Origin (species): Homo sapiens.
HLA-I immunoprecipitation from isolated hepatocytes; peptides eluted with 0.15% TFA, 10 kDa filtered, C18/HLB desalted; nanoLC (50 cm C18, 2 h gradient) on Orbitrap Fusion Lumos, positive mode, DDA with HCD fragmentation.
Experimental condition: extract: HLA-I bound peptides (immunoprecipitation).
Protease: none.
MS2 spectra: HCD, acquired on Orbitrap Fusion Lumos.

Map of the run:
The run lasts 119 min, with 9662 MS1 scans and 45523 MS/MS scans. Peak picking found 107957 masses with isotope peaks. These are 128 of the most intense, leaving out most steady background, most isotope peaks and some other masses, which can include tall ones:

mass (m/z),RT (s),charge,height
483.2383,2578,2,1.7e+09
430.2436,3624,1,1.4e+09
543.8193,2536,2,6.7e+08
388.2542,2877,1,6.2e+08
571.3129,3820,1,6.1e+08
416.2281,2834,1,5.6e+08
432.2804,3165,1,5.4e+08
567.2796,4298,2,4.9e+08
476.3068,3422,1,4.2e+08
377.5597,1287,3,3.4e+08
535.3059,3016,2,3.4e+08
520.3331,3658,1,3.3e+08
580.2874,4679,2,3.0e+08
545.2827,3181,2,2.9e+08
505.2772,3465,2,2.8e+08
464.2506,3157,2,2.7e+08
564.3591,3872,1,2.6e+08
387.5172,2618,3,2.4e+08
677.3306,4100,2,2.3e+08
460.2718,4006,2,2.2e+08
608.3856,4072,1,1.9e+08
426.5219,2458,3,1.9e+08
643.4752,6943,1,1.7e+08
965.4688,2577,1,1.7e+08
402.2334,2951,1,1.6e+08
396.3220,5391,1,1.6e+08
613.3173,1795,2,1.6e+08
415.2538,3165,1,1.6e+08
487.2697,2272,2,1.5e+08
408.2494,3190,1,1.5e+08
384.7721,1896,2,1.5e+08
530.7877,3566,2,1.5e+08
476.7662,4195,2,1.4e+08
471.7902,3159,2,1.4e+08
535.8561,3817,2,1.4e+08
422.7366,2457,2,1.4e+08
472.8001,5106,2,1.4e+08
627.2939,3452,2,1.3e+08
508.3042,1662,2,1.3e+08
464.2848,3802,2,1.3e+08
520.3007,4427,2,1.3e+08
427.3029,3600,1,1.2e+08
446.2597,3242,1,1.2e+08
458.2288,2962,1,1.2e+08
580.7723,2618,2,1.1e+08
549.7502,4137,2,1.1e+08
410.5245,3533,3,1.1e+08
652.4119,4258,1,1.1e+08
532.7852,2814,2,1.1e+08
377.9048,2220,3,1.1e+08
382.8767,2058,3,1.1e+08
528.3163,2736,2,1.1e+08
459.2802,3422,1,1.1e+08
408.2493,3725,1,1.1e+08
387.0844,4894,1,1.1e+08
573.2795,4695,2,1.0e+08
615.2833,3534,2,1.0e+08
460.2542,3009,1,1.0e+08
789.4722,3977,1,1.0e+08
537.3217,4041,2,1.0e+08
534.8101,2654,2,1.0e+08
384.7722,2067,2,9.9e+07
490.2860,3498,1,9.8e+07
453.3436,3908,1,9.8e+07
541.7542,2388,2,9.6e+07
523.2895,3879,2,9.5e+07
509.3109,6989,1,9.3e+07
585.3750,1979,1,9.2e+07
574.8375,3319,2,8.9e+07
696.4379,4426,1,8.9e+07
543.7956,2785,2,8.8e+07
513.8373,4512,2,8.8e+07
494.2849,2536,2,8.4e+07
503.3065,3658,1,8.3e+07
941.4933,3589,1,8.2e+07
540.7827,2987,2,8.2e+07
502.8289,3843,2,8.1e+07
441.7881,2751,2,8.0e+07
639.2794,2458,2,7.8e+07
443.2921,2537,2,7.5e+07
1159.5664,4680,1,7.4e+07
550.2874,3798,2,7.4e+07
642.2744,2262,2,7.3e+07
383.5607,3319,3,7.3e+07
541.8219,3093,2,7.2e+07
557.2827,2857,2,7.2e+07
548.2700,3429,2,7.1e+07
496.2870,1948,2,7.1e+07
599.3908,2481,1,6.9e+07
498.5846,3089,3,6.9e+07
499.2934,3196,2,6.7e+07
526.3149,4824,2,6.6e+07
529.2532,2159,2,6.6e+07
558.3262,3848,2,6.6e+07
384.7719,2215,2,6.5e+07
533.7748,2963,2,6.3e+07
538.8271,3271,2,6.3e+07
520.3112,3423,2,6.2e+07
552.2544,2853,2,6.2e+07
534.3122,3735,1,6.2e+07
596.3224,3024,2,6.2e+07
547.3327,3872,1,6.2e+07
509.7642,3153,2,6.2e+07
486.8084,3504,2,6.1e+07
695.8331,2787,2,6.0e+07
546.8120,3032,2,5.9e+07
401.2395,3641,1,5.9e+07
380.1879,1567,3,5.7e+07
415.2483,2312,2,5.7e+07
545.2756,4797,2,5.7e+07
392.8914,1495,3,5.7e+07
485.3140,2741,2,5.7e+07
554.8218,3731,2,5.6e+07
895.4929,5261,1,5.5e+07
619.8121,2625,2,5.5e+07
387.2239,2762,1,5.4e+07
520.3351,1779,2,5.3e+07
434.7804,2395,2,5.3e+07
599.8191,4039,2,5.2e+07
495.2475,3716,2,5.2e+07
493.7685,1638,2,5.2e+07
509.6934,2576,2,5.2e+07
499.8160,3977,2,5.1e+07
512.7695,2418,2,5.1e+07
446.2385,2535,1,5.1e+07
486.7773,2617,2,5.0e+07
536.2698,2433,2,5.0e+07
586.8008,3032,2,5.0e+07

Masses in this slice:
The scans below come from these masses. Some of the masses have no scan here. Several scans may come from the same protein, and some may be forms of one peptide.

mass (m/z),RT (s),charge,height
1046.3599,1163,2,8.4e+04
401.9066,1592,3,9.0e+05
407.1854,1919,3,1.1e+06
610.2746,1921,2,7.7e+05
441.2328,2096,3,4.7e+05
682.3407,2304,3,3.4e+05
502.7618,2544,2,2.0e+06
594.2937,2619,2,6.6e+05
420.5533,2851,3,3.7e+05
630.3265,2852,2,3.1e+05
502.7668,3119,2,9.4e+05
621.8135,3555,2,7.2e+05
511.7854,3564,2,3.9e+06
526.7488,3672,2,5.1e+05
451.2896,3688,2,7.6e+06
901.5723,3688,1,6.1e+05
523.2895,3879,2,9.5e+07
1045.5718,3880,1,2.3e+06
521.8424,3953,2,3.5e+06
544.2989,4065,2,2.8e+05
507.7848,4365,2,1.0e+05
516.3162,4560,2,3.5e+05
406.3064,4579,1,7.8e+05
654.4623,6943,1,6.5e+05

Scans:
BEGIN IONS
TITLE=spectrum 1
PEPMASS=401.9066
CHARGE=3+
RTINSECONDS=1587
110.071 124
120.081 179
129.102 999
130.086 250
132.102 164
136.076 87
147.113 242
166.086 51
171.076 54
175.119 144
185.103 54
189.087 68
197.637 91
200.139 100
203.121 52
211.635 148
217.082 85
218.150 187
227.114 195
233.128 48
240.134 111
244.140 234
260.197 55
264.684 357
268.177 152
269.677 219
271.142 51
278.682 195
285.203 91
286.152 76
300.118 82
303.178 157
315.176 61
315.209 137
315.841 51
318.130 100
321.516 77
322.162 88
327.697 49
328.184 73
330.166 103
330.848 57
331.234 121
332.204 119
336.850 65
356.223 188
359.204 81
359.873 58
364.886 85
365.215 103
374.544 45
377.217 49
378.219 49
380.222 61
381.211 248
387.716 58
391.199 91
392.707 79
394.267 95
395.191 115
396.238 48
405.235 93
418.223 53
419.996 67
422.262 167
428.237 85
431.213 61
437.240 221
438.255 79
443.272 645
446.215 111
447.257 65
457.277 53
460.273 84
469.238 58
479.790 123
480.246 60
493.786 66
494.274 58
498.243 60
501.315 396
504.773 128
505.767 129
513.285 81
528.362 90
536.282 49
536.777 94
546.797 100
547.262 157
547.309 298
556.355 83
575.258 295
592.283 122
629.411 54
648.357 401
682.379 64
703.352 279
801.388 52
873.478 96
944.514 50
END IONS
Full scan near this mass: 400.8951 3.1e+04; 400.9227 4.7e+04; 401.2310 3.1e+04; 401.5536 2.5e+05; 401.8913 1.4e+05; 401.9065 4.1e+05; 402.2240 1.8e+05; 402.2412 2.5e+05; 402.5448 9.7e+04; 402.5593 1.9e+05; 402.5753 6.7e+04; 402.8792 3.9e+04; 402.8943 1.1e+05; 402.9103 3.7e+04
Fragment matches: 147.11 -> y(1) +K | 218.15 -> y(2) +A | 331.23 -> y(3) +L | 460.27 -> y(4) +E | 547.31 -> y(5) +S | 648.36 -> y(6) +T | 244.14 -> b(2) +SR | 315.18 -> b(3) +A | 443.27 -> b(4) +K | 556.36 -> b(5) +I | 278.68 -> b(5)(2+) | 873.48 -> b(8) +TSE | 437.24 -> b(8)(2+) | 493.79 -> b(9)(2+) +L | 129.10 -> y(1)-18 | 130.09 -> y(1)-17 | 200.14 -> y(2)-18 | 227.11 -> b(2)-17 | 269.68 -> b(5)-18(2+) | 428.24 -> b(8)-18(2+) | 528.36 -> a(5) | 300.12 -> int. TSE-18 | 318.13 -> int. TSE | 330.17 -> int. SEL | 431.21 -> int. ITSE
Potential peptides:
1. SRAKITSELAK - 0.99
Protein: La-related protein 1B (LARP1B, Q659C4)

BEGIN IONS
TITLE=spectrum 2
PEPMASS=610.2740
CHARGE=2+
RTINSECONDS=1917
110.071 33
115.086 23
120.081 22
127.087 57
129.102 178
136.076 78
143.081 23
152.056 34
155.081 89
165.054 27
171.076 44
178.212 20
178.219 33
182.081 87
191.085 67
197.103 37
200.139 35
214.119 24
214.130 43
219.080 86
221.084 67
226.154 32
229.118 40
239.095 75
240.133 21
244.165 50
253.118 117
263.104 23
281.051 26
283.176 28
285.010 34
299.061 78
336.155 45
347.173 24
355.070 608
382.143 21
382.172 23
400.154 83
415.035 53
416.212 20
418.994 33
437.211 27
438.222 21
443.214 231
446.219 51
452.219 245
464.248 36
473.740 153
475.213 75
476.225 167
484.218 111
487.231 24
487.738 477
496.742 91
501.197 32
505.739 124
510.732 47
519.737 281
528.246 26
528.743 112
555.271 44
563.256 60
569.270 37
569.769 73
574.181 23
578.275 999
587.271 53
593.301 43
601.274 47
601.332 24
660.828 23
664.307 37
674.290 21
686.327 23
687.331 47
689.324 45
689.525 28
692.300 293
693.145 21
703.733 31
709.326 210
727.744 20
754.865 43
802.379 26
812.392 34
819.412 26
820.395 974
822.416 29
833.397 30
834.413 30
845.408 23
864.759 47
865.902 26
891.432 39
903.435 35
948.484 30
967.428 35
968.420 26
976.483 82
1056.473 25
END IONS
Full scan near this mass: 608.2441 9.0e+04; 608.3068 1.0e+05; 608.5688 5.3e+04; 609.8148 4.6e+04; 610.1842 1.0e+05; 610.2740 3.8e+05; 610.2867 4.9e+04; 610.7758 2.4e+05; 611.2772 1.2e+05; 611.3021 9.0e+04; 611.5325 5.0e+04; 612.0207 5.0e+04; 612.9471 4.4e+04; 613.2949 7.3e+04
Fragment matches: 182.08 -> y(1) +Y | 253.12 -> y(2) +A | 400.15 -> y(3) +M(+15.99) | 528.25 -> y(4) +K | 214.13 -> b(2) +GR | 476.23 -> b(4) +FD | 563.26 -> b(5) +S | 692.30 -> b(6) +E | 820.40 -> b(7) +K | 967.43 -> b(8) +M(+15.99) | 484.22 -> b(8)(2+) | 519.74 -> b(9)(2+) +A | 336.16 -> y(3)-64 | 382.14 -> y(3)-18 | 464.25 -> y(4)-64 | 197.10 -> b(2)-17 | 674.29 -> b(6)-18 | 802.38 -> b(7)-18 | 903.44 -> b(8)-64 | 475.21 -> b(8)-18(2+) | 510.73 -> b(9)-18(2+) | 664.31 -> a(6) | 578.28 -> p-64(2+) | 601.27 -> p-18(2+) | 347.17 -> int. KM(+15.99)A | 120.08 -> imm(F) | 136.08 -> imm(Y)
Potential peptides:
1. GRFDSEKM(+15.99)AY - 0.99
Protein: H(+)/Cl(-) exchange transporter 7 (CLCN7, P51798)

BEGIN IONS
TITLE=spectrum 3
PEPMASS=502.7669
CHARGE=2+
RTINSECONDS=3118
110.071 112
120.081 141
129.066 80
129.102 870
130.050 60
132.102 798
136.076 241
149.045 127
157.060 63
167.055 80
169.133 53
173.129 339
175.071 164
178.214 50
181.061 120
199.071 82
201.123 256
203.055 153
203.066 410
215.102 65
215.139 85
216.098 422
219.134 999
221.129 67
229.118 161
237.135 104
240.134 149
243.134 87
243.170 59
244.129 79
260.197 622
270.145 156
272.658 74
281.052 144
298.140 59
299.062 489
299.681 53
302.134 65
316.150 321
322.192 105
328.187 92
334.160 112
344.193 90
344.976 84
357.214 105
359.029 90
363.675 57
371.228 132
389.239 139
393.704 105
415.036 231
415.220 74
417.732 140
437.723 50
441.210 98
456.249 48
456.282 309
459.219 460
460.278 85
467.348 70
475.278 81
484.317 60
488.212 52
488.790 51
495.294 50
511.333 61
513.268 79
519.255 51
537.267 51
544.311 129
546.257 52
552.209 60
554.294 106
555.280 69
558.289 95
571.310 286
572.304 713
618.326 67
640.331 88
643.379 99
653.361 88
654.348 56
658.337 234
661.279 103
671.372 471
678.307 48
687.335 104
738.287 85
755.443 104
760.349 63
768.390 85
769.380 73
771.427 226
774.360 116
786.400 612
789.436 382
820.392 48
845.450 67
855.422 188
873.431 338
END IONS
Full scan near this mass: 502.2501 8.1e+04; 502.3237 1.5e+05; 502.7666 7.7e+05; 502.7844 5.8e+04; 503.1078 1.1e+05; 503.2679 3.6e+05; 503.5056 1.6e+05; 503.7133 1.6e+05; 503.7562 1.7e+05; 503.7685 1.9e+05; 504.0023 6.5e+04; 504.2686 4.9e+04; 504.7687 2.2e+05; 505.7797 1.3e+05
Fragment matches: 132.10 -> y(1) +I | 219.13 -> y(2) +S | 334.16 -> y(3) +D | 789.44 -> y(7) | 216.10 -> b(2) +SQ | 344.19 -> b(3) +K | 459.22 -> b(4) +D | 572.30 -> b(5) +I | 671.37 -> b(6) +V | 786.40 -> b(7) +D | 393.70 -> b(7)(2+) | 873.43 -> b(8) +S | 201.12 -> y(2)-18 | 316.15 -> y(3)-18 | 415.22 -> y(4)-18 | 771.43 -> y(7)-18 | 199.07 -> b(2)-17 | 441.21 -> b(4)-18 | 554.29 -> b(5)-18 | 555.28 -> b(5)-17 | 653.36 -> b(6)-18 | 654.35 -> b(6)-17 | 768.39 -> b(7)-18 | 769.38 -> b(7)-17 | 855.42 -> b(8)-18 | 544.31 -> a(5) | 643.38 -> a(6) | 175.07 -> int. DS-28 | 203.07 -> int. DS | 215.10 -> int. VD | 229.12 -> int. DI | 244.13 -> int. KD | 302.13 -> int. VDS | 328.19 -> int. DIV | 357.21 -> int. KDI | 456.28 -> int. KDIV
Potential peptides:
1. SQKDIVDSI - 0.99
Protein: Annexin A3 (ANXA3, P12429)

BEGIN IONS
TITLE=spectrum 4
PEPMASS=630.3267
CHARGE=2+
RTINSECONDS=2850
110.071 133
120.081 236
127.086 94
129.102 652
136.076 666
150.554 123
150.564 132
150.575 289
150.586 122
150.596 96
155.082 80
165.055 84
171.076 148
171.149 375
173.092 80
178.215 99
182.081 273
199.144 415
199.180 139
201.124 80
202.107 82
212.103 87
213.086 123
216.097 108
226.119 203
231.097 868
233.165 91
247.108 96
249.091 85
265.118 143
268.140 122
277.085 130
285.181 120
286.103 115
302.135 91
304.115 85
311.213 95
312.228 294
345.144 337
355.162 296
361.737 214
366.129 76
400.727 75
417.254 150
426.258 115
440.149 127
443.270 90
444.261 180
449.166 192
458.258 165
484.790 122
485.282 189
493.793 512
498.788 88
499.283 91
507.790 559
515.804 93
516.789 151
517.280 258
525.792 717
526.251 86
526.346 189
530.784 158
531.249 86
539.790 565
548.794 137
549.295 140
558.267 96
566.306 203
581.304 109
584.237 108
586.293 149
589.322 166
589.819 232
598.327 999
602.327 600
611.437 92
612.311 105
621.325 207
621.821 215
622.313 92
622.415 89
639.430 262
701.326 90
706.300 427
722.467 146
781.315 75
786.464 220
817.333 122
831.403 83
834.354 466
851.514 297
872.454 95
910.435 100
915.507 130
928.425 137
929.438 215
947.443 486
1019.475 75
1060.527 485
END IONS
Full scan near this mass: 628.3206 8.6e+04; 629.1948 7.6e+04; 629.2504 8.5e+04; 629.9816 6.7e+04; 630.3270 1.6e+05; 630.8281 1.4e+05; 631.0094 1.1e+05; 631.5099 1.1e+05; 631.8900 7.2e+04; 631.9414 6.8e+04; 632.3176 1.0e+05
Fragment matches: 182.08 -> y(1) +Y | 345.14 -> y(2) +Y | 526.35 -> b(4) | 639.43 -> b(5) +I | 786.46 -> b(6) +M(+15.99) | 915.51 -> b(7) +E | 458.26 -> b(7)(2+) | 539.79 -> b(8)(2+) +Y | 268.14 -> b(2)-17 | 311.21 -> b(5)-18(2+) | 722.47 -> b(6)-64 | 851.51 -> b(7)-64 | 530.78 -> b(8)-18(2+) | 611.44 -> a(5) | 598.33 -> p-64(2+) | 621.33 -> p-18(2+) | 136.08 -> imm(Y) | 621.82 -> p-18(2+) M+1
Potential peptides:
1. QRLKIM(+15.99)EYY - 0.99
Protein: V-type proton ATPase subunit E 1 (ATP6V1E1, P36543) (or a close relative)

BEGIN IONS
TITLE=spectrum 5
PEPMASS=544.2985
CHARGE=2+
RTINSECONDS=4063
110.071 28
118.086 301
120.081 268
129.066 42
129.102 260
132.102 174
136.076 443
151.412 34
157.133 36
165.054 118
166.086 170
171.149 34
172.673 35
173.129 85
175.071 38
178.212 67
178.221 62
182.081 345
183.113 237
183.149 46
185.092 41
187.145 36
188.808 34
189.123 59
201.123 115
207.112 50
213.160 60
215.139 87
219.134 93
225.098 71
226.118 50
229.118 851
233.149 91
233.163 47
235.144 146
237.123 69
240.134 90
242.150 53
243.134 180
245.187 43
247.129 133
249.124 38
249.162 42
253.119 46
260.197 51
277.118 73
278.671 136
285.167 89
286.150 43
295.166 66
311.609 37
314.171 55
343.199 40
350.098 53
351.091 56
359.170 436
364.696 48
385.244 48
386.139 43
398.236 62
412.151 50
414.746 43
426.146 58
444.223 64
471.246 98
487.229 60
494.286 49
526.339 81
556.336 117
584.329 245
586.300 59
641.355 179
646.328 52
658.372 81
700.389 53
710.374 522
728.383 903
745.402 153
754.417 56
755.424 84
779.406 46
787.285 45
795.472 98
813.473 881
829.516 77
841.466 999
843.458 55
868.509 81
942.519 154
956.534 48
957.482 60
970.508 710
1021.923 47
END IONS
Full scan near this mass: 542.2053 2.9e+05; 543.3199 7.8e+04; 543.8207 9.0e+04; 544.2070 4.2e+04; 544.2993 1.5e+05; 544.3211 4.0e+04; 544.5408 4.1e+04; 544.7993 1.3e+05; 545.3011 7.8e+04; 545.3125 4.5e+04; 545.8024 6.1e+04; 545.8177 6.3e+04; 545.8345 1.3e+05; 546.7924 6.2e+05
Fragment matches: 118.09 -> y(1) +V | 247.13 -> y(2) +E | 285.17 -> b(2) +RQ | 471.25 -> b(3) +W | 584.33 -> b(4) +I | 641.36 -> b(5) +G | 728.38 -> b(6) +S | 364.70 -> b(6)(2+) | 841.47 -> b(7) +I | 970.51 -> b(8) +E | 229.12 -> y(2)-18 | 710.37 -> b(6)-18 | 556.34 -> a(4) | 700.39 -> a(6) | 813.47 -> a(7) | 942.52 -> a(8) | 444.22 -> int. WIGS
Potential peptides:
1. RQWIGSIEV - 0.99
Protein: Ufm1-specific protease 2 (UFSP2, Q9NUQ7)

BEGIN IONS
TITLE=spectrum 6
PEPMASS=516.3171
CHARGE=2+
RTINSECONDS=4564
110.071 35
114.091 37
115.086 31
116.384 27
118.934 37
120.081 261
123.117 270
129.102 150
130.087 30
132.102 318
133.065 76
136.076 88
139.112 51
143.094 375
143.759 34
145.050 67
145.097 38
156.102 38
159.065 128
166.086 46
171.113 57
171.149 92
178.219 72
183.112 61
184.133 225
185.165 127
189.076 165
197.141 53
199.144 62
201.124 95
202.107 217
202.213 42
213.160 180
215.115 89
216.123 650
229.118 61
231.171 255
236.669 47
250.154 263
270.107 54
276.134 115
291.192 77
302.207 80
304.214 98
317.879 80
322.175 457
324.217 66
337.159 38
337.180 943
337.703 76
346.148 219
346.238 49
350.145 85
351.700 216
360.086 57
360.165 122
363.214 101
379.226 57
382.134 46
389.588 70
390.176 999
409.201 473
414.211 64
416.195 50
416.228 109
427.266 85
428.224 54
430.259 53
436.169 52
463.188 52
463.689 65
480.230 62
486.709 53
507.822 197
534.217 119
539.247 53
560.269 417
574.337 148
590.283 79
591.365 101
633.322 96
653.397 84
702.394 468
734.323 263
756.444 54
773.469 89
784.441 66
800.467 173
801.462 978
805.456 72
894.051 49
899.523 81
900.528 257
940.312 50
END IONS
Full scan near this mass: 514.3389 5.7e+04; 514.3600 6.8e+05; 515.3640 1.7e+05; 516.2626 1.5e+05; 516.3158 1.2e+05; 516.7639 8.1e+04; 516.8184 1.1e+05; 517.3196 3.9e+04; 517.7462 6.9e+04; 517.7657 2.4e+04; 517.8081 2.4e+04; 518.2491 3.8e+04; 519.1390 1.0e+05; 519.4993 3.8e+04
Fragment matches: 132.10 -> y(1) +I | 231.17 -> y(2) +V | 427.27 -> b(4) | 574.34 -> b(5) +F | 702.39 -> b(6) +Q | 351.70 -> b(6)(2+) | 801.46 -> b(7) +V | 900.53 -> b(8) +V | 114.09 -> y(1)-18 | 213.16 -> y(2)-18 | 784.44 -> b(7)-17 | 773.47 -> a(7) | 120.08 -> imm(F)
Potential peptides:
1. KQGIFQVVI - 0.90
Protein: Sideroflexin-3 (SFXN3, Q9BWM7)

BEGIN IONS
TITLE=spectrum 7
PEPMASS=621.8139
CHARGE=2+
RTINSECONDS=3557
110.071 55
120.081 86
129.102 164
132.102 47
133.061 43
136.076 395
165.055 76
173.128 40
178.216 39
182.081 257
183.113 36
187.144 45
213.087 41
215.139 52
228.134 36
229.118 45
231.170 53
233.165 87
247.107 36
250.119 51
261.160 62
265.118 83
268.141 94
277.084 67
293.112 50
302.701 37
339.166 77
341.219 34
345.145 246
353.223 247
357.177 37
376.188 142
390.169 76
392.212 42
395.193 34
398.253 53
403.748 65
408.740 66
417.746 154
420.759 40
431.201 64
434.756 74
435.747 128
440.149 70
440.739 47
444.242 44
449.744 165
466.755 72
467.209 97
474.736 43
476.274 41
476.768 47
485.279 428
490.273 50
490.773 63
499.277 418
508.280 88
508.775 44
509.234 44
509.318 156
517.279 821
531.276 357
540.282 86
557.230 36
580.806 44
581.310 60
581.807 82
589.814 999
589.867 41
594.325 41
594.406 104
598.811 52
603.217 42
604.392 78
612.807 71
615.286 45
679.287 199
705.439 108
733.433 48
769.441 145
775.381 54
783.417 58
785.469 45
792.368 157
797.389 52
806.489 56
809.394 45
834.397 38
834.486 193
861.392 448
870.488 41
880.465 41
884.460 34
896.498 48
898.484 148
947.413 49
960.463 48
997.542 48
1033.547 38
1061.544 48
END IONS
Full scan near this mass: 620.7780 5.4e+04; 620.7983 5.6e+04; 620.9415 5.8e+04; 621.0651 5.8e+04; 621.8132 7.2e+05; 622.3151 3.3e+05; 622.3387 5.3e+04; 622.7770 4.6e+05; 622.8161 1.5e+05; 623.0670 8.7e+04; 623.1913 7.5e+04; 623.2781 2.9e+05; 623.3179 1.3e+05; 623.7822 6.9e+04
Relative to scan 4, this peptide measures about 17.03 Da lighter. Recurring here: scan 4's y(1) and y(2). Moved by the same mass, divided by the ion's charge: that scan's b(4) to 509.32, b(6) to 769.44, b(7) to 898.48, b(7)(2+) to 449.74, b(8)(2+) to 531.28.
Fragment matches: 182.08 -> y(1) +Y | 345.15 -> y(2) +Y | 268.14 -> b(2) +(-17.03)-QR | 509.32 -> b(4) +LK | 769.44 -> b(6) +IM(+15.99) | 898.48 -> b(7) +E | 449.74 -> b(7)(2+) | 1061.54 -> b(8) +Y | 531.28 -> b(8)(2+) | 603.22 -> y(4)-18 | 604.39 -> b(5)-18 | 302.70 -> b(5)-18(2+) | 705.44 -> b(6)-64 | 834.49 -> b(7)-64 | 880.47 -> b(7)-18 | 440.74 -> b(7)-18(2+) | 997.54 -> b(8)-64 | 870.49 -> a(7) | 1033.55 -> a(8) | 589.81 -> p-64(2+) | 612.81 -> p-18(2+) | 390.17 -> int. IM(+15.99)E | 440.15 -> int. M(+15.99)EY | 136.08 -> imm(Y)
Potential peptides:
1. (-17.03)-QRLKIM(+15.99)EYY - 0.99
Protein: V-type proton ATPase subunit E 1 (ATP6V1E1, P36543) (or a close relative)

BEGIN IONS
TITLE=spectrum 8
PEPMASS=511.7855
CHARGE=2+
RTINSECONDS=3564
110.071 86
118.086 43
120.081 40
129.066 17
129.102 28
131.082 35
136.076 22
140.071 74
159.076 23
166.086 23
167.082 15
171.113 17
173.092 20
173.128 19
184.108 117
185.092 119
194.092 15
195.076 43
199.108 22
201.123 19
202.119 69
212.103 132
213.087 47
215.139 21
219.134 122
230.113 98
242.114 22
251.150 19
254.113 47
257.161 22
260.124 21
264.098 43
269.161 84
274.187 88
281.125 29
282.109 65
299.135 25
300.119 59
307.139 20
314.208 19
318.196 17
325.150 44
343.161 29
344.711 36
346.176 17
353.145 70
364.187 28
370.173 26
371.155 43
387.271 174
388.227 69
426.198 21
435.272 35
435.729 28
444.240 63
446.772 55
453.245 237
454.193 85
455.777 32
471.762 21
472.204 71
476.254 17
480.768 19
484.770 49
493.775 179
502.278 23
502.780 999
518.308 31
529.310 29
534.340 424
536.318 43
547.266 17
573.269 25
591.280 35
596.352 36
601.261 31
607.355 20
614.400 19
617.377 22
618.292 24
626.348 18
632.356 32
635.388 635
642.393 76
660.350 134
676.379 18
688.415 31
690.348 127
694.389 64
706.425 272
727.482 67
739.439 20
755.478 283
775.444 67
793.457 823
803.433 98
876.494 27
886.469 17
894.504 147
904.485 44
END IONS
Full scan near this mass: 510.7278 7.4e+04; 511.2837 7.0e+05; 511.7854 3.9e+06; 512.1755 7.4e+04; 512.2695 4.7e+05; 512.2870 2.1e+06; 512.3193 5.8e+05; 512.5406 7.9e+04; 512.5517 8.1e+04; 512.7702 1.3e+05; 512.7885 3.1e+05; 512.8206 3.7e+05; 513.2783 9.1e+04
Fragment matches: 118.09 -> y(1) +V | 274.19 -> y(2) +R | 387.27 -> y(3) +L | 534.34 -> y(4) +F | 635.39 -> y(5) +T | 318.20 -> y(5)(2+) | 706.43 -> y(6) +A | 793.46 -> y(7) +S | 894.50 -> y(8) +T | 230.11 -> b(2) +QT | 453.25 -> b(8)(2+) | 257.16 -> y(2)-17 | 617.38 -> y(5)-18 | 688.42 -> y(6)-18 | 344.71 -> y(6)-18(2+) | 775.44 -> y(7)-18 | 388.23 -> y(7)-18(2+) | 876.49 -> y(8)-18 | 212.10 -> b(2)-18 | 213.09 -> b(2)-17 | 299.14 -> b(3)-18 | 300.12 -> b(3)-17 | 370.17 -> b(4)-18 | 371.16 -> b(4)-17 | 472.20 -> b(5)-17 | 618.29 -> b(6)-18 | 444.24 -> b(8)-18(2+) | 202.12 -> a(2) | 502.78 -> p-18(2+) | 131.08 -> int. SA-28 | 159.08 -> int. SA | 173.09 -> int. AT | 242.11 -> int. TSA-18 | 260.12 -> int. TSA | 518.31 -> int. TFLR | 120.08 -> imm(F)
Potential peptides:
1. QTSATFLRV - 0.99
Protein: 26S proteasome regulatory subunit 4 (PSMC1, P62191)

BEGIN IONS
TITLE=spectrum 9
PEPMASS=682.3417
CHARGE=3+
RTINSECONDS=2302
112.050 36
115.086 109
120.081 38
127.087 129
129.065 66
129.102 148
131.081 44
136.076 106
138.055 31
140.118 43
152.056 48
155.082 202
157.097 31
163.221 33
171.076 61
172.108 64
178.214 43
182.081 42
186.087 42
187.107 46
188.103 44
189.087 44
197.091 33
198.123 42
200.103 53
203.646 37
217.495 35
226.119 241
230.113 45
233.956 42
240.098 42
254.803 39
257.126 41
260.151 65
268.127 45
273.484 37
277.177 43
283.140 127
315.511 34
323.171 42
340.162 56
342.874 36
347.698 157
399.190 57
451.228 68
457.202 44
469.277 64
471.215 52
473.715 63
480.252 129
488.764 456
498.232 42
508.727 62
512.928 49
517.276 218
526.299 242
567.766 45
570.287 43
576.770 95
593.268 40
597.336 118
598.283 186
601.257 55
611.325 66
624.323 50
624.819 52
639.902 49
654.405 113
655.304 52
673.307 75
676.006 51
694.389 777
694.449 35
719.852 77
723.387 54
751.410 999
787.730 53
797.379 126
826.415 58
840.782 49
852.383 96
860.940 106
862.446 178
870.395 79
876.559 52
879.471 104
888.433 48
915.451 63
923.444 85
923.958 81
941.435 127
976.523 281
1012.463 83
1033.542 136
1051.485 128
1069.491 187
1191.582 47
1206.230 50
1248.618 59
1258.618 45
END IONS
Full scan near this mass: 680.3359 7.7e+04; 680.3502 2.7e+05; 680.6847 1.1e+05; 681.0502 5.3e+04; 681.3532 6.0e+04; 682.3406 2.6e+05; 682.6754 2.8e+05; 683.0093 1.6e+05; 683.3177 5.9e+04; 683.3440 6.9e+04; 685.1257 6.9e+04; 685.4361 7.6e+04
Fragment matches: no ion series assigned
Potential peptides: no confident match

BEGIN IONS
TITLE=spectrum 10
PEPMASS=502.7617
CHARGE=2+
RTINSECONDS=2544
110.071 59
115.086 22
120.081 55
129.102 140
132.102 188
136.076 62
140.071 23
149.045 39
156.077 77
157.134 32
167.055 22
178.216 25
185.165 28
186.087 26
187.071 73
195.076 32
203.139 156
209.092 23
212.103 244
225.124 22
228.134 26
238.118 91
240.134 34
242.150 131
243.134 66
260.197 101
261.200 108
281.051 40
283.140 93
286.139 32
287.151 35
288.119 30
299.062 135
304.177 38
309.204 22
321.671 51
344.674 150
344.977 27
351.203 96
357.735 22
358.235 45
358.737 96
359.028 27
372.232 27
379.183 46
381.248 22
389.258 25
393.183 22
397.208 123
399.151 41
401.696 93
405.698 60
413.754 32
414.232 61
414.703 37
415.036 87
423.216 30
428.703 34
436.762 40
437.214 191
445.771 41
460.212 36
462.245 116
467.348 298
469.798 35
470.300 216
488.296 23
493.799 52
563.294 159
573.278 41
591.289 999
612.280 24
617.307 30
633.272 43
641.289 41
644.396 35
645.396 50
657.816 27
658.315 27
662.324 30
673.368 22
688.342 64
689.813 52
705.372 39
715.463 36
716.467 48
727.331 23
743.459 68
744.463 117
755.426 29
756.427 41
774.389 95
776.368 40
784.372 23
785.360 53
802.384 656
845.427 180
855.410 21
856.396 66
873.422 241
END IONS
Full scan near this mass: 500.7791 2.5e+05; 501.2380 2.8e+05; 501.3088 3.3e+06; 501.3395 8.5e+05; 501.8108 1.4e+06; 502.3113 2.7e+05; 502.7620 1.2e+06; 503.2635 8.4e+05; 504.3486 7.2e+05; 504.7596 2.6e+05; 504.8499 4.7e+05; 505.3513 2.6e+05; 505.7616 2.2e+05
Fragment matches: 132.10 -> y(1) +L | 203.14 -> y(2) +A | 414.23 -> y(4) +PN | 304.18 -> b(2) +FR | 462.25 -> b(4) +SA | 591.29 -> b(5) +E | 688.34 -> b(6) +P | 344.67 -> b(6)(2+) | 802.38 -> b(7) +N | 401.70 -> b(7)(2+) | 873.42 -> b(8) +A | 437.21 -> b(8)(2+) | 397.21 -> y(4)-17 | 287.15 -> b(2)-17 | 573.28 -> b(5)-18 | 784.37 -> b(7)-18 | 785.36 -> b(7)-17 | 393.18 -> b(7)-17(2+) | 855.41 -> b(8)-18 | 856.40 -> b(8)-17 | 428.70 -> b(8)-17(2+) | 563.29 -> a(5) | 774.39 -> a(7) | 845.43 -> a(8) | 186.09 -> int. NA | 212.10 -> int. PN | 283.14 -> int. PNA | 288.12 -> int. SAE | 120.08 -> imm(F)
Potential peptides:
1. FRSAEPNAL - 0.99
Protein: NCK-interacting protein with SH3 domain (NCKIPSD, Q9NZQ3)

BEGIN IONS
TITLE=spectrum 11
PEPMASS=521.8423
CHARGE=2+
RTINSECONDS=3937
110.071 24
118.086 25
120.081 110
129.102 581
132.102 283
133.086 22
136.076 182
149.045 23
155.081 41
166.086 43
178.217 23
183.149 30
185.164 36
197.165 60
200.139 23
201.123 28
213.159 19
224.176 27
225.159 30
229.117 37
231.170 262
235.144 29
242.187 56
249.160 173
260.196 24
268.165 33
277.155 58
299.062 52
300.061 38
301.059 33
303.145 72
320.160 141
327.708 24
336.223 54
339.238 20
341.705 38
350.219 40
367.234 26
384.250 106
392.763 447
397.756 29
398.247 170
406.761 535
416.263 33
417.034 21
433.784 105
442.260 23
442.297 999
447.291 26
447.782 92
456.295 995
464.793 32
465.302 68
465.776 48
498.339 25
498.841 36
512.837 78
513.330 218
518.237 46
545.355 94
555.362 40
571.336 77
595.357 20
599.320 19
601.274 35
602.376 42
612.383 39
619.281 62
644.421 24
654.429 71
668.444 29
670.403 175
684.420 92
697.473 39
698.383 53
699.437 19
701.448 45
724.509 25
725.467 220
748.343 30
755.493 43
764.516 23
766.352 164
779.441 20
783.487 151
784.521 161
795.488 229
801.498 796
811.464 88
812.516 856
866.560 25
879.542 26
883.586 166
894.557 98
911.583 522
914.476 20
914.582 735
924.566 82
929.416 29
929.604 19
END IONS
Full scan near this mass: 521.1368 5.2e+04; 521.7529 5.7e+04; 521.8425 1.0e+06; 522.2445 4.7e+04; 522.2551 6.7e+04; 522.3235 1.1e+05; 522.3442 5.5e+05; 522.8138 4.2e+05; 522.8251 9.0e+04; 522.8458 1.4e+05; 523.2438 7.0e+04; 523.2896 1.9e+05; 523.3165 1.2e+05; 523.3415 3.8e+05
Fragment matches: 132.10 -> y(1) +I | 231.17 -> y(2) +V | 654.43 -> y(6) | 801.50 -> y(7) +F | 914.58 -> y(8) +L | 242.19 -> b(2) +KL | 545.36 -> b(4) +FR | 602.38 -> b(5) +G | 699.44 -> b(6) +P | 350.22 -> b(6)(2+) | 812.52 -> b(7) +L | 406.76 -> b(7)(2+) | 911.58 -> b(8) +V | 456.30 -> b(8)(2+) | 213.16 -> y(2)-18 | 224.18 -> b(2)-18 | 225.16 -> b(2)-17 | 341.71 -> b(6)-17(2+) | 795.49 -> b(7)-17 | 397.76 -> b(7)-18(2+) | 398.25 -> b(7)-17(2+) | 894.56 -> b(8)-17 | 447.29 -> b(8)-18(2+) | 447.78 -> b(8)-17(2+) | 784.52 -> a(7) | 883.59 -> a(8) | 512.84 -> p-18(2+) | 513.33 -> p-17(2+) | 155.08 -> int. GP | 268.17 -> int. GPL | 367.23 -> int. GPLV | 120.08 -> imm(F)
Potential peptides:
1. KLFRGPLVI - 0.99
Protein: TRPM8 channel-associated factor 1 (TCAF1, Q9Y4C2)

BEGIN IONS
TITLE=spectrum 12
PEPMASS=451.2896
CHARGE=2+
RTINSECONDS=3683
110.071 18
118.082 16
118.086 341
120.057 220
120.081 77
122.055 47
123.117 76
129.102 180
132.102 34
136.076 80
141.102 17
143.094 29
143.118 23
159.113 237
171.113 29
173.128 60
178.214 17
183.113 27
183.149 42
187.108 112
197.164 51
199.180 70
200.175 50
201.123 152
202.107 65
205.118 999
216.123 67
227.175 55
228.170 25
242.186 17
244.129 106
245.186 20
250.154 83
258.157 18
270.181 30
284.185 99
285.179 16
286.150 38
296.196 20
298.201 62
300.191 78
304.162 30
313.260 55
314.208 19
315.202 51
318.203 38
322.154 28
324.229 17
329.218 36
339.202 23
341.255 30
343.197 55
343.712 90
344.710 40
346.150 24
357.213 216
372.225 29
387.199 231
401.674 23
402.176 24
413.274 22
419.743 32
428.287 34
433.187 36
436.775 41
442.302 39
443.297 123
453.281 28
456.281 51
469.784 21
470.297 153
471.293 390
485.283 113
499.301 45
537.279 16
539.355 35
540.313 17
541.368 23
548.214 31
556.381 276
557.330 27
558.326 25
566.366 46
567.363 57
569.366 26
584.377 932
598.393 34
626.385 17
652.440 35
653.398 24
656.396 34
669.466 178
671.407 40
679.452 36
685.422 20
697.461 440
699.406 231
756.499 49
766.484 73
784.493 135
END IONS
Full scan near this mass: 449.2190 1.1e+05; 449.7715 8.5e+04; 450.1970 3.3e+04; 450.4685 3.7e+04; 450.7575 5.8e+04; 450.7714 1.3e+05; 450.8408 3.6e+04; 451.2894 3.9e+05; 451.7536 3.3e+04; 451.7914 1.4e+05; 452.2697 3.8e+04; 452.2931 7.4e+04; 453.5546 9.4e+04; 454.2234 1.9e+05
Fragment matches: 118.09 -> y(1) +V | 205.12 -> y(2) +S | 318.20 -> y(3) +L | 228.17 -> b(2) +KV | 315.20 -> b(3) +S | 372.23 -> b(4) +G | 471.29 -> b(5) +V | 584.38 -> b(6) +I | 697.46 -> b(7) +L | 784.49 -> b(8) +S | 187.11 -> y(2)-18 | 300.19 -> y(3)-18 | 413.27 -> y(4)-18 | 569.37 -> y(6)-18 | 656.40 -> y(7)-18 | 453.28 -> b(5)-18 | 566.37 -> b(6)-18 | 679.45 -> b(7)-18 | 766.48 -> b(8)-18 | 200.18 -> a(2) | 443.30 -> a(5) | 556.38 -> a(6) | 669.47 -> a(7) | 756.50 -> a(8) | 173.13 -> int. LS-28 | 183.11 -> int. LS-18 | 199.18 -> int. IL-28 | 201.12 -> int. LS | 227.18 -> int. IL | 244.13 -> int. VSG | 270.18 -> int. GVI | 296.20 -> int. ILS-18 | 314.21 -> int. ILS | 343.20 -> int. VSGV | 357.21 -> int. SGVI
Potential peptides:
1. KVSGVILSV - 0.99
Protein: H(+)/Cl(-) exchange transporter 7 (CLCN7, P51798)

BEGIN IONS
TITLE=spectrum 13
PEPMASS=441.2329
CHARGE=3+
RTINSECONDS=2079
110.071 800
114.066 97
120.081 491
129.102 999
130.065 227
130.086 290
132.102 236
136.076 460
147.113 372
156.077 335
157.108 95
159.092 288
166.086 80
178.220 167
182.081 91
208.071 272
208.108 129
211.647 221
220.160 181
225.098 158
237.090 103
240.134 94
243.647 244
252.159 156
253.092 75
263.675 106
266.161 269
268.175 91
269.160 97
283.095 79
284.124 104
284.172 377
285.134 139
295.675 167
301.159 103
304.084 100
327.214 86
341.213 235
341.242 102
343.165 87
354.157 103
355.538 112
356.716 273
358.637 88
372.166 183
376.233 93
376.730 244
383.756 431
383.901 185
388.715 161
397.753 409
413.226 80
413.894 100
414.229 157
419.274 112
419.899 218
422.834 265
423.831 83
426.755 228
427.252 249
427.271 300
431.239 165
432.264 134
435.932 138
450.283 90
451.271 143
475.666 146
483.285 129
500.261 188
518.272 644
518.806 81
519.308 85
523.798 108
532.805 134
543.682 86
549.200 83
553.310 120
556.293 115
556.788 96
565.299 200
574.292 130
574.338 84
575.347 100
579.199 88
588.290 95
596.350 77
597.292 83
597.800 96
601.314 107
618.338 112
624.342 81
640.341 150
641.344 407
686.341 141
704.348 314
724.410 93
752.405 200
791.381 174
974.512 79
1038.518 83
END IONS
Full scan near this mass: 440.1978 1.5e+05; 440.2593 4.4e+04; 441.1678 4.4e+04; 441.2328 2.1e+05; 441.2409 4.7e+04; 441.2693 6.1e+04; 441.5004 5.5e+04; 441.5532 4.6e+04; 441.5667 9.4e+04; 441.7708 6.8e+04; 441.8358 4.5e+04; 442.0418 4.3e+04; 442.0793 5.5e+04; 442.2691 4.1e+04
Fragment matches: 147.11 -> y(1) +K | 284.17 -> y(2) +H | 431.24 -> y(3) +F | 518.27 -> y(4) +S | 704.35 -> y(5) +W | 791.38 -> y(6) +S | 597.29 -> y(9)(2+) +RM(+15.99)V | 618.34 -> b(5) | 1038.52 -> b(8) +WSF | 588.29 -> b(9)(2+) +H | 129.10 -> y(1)-18 | 130.09 -> y(1)-17 | 266.16 -> y(2)-18 | 413.23 -> y(3)-18 | 500.26 -> y(4)-18 | 686.34 -> y(5)-18 | 565.30 -> y(9)-64(2+) | 268.18 -> b(2)-17 | 414.23 -> b(3)-18 | 208.11 -> b(3)-17(2+) | 601.31 -> b(5)-17 | 301.16 -> b(5)-17(2+) | 974.51 -> b(8)-64 | 419.90 -> p-64(3+) | 354.16 -> int. SFH-18 | 372.17 -> int. SFH | 110.07 -> imm(H) | 120.08 -> imm(F) | 159.09 -> imm(W) | 597.80 -> y(9)(2+) M+1
Potential peptides:
1. KRM(+15.99)VSWSFHK - 0.99
Protein: Fibrinogen beta chain (FGB, P02675)

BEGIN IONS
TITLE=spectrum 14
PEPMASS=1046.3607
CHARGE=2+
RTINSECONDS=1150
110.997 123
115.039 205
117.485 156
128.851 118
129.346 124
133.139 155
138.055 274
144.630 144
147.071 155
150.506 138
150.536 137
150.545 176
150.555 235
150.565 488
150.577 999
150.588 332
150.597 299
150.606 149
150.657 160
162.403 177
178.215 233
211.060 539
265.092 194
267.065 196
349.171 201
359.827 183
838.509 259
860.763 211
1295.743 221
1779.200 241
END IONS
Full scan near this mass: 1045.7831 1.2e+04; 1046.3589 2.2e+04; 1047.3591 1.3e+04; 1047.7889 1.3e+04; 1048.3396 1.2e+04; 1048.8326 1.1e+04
Fragment matches: no ion series assigned
Potential peptides: unknown

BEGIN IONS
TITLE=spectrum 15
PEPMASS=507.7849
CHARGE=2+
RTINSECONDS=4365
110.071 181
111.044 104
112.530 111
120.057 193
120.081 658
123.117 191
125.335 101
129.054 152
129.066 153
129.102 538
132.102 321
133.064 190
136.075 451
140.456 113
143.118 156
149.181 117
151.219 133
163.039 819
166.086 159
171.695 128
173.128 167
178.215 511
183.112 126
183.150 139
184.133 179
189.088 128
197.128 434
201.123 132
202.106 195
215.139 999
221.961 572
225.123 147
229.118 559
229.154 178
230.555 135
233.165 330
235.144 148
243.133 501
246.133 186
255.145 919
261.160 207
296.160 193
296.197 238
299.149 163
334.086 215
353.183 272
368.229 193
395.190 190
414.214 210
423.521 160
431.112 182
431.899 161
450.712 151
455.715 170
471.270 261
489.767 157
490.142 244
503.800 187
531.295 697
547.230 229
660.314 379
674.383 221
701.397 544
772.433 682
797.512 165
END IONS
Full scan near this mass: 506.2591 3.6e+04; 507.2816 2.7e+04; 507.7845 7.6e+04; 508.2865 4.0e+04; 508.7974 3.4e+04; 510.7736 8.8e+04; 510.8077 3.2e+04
Fragment matches: 255.15 -> y(2) +HV | 368.23 -> y(3) +L | 531.30 -> y(4) +Y | 701.40 -> y(6) +GI | 772.43 -> y(7) +A | 243.13 -> b(2) +EL | 225.12 -> b(2)-18 | 296.16 -> b(3)-18 | 353.18 -> b(4)-18 | 215.14 -> a(2) | 414.21 -> int. YLH | 110.07 -> imm(H) | 136.08 -> imm(Y)
Potential peptides:
1. ELAGIYLHV - 0.95
Protein: Zinc finger protein 18 (ZNF18, P17022)

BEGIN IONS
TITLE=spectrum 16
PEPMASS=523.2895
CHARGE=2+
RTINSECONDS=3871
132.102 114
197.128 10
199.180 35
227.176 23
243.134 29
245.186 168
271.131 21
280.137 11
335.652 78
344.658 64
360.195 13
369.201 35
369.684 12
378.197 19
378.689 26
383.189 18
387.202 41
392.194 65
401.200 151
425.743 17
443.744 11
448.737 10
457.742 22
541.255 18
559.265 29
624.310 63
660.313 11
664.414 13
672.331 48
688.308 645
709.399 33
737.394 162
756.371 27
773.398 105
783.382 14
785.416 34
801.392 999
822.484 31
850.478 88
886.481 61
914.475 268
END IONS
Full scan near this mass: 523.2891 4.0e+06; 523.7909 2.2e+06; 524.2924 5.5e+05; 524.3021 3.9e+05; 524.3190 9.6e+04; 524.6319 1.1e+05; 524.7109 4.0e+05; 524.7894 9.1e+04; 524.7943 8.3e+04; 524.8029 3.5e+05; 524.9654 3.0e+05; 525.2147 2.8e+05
Fragment matches: 132.10 -> y(1) +I | 245.19 -> y(2) +L | 559.27 -> b(5) | 280.14 -> b(5)(2+) | 688.31 -> b(6) +E | 344.66 -> b(6)(2+) | 801.39 -> b(7) +L | 401.20 -> b(7)(2+) | 914.48 -> b(8) +L | 457.74 -> b(8)(2+) | 227.18 -> y(2)-18 | 541.26 -> b(5)-18 | 271.13 -> b(5)-18(2+) | 624.31 -> b(6)-64 | 335.65 -> b(6)-18(2+) | 737.39 -> b(7)-64 | 783.38 -> b(7)-18 | 392.19 -> b(7)-18(2+) | 850.48 -> b(8)-64 | 448.74 -> b(8)-18(2+) | 660.31 -> a(6) | 773.40 -> a(7) | 886.48 -> a(8) | 243.13 -> int. EL
Potential peptides:
1. RM(+15.99)GPTELLI - 0.99
Protein: Fibrinogen beta chain (FGB, P02675)

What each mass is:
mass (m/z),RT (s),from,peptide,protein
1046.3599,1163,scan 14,unlabelled,-
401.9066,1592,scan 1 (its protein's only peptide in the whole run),SRAKITSELAK,LARP1B (rests on one peptide)
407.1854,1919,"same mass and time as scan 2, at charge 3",GRFDSEKM(+15.99)AY,CLCN7
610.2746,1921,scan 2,GRFDSEKM(+15.99)AY,CLCN7
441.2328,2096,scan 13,KRM(+15.99)VSWSFHK,FGB
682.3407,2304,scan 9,unlabelled,-
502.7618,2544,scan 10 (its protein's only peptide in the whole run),FRSAEPNAL,NCKIPSD (rests on one peptide)
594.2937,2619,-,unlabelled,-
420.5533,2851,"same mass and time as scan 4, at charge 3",QRLKIM(+15.99)EYY,ATP6V1E1 (or a close relative)
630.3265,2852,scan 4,QRLKIM(+15.99)EYY,ATP6V1E1 (or a close relative)
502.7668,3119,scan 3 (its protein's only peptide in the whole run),SQKDIVDSI,ANXA3 (rests on one peptide)
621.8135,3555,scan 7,(-17.03)-QRLKIM(+15.99)EYY,ATP6V1E1 (or a close relative)
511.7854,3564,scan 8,QTSATFLRV,PSMC1
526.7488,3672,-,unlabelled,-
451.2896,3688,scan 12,KVSGVILSV,CLCN7
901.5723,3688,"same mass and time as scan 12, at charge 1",KVSGVILSV,CLCN7
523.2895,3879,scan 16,RM(+15.99)GPTELLI,FGB
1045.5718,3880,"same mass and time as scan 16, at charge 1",RM(+15.99)GPTELLI,FGB
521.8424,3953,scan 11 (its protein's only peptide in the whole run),KLFRGPLVI,TCAF1 (rests on one peptide)
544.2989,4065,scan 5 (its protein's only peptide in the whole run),RQWIGSIEV,UFSP2 (rests on one peptide)
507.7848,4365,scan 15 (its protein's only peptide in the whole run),ELAGIYLHV,ZNF18 (rests on one peptide)
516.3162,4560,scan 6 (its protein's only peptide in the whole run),KQGIFQVVI,SFXN3 (rests on one peptide)
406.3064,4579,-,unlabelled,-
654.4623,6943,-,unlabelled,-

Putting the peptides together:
- Scans 2 and 12: 2 peptides of H(+)/Cl(-) exchange transporter 7 (CLCN7, P51798). These scans cover residues 230-238 and 361-370 of its 805 residues.
- Scans 13 and 16: 2 peptides of Fibrinogen beta chain (FGB, P02675). These scans cover residues 2-11 and 334-342 of its 491 residues.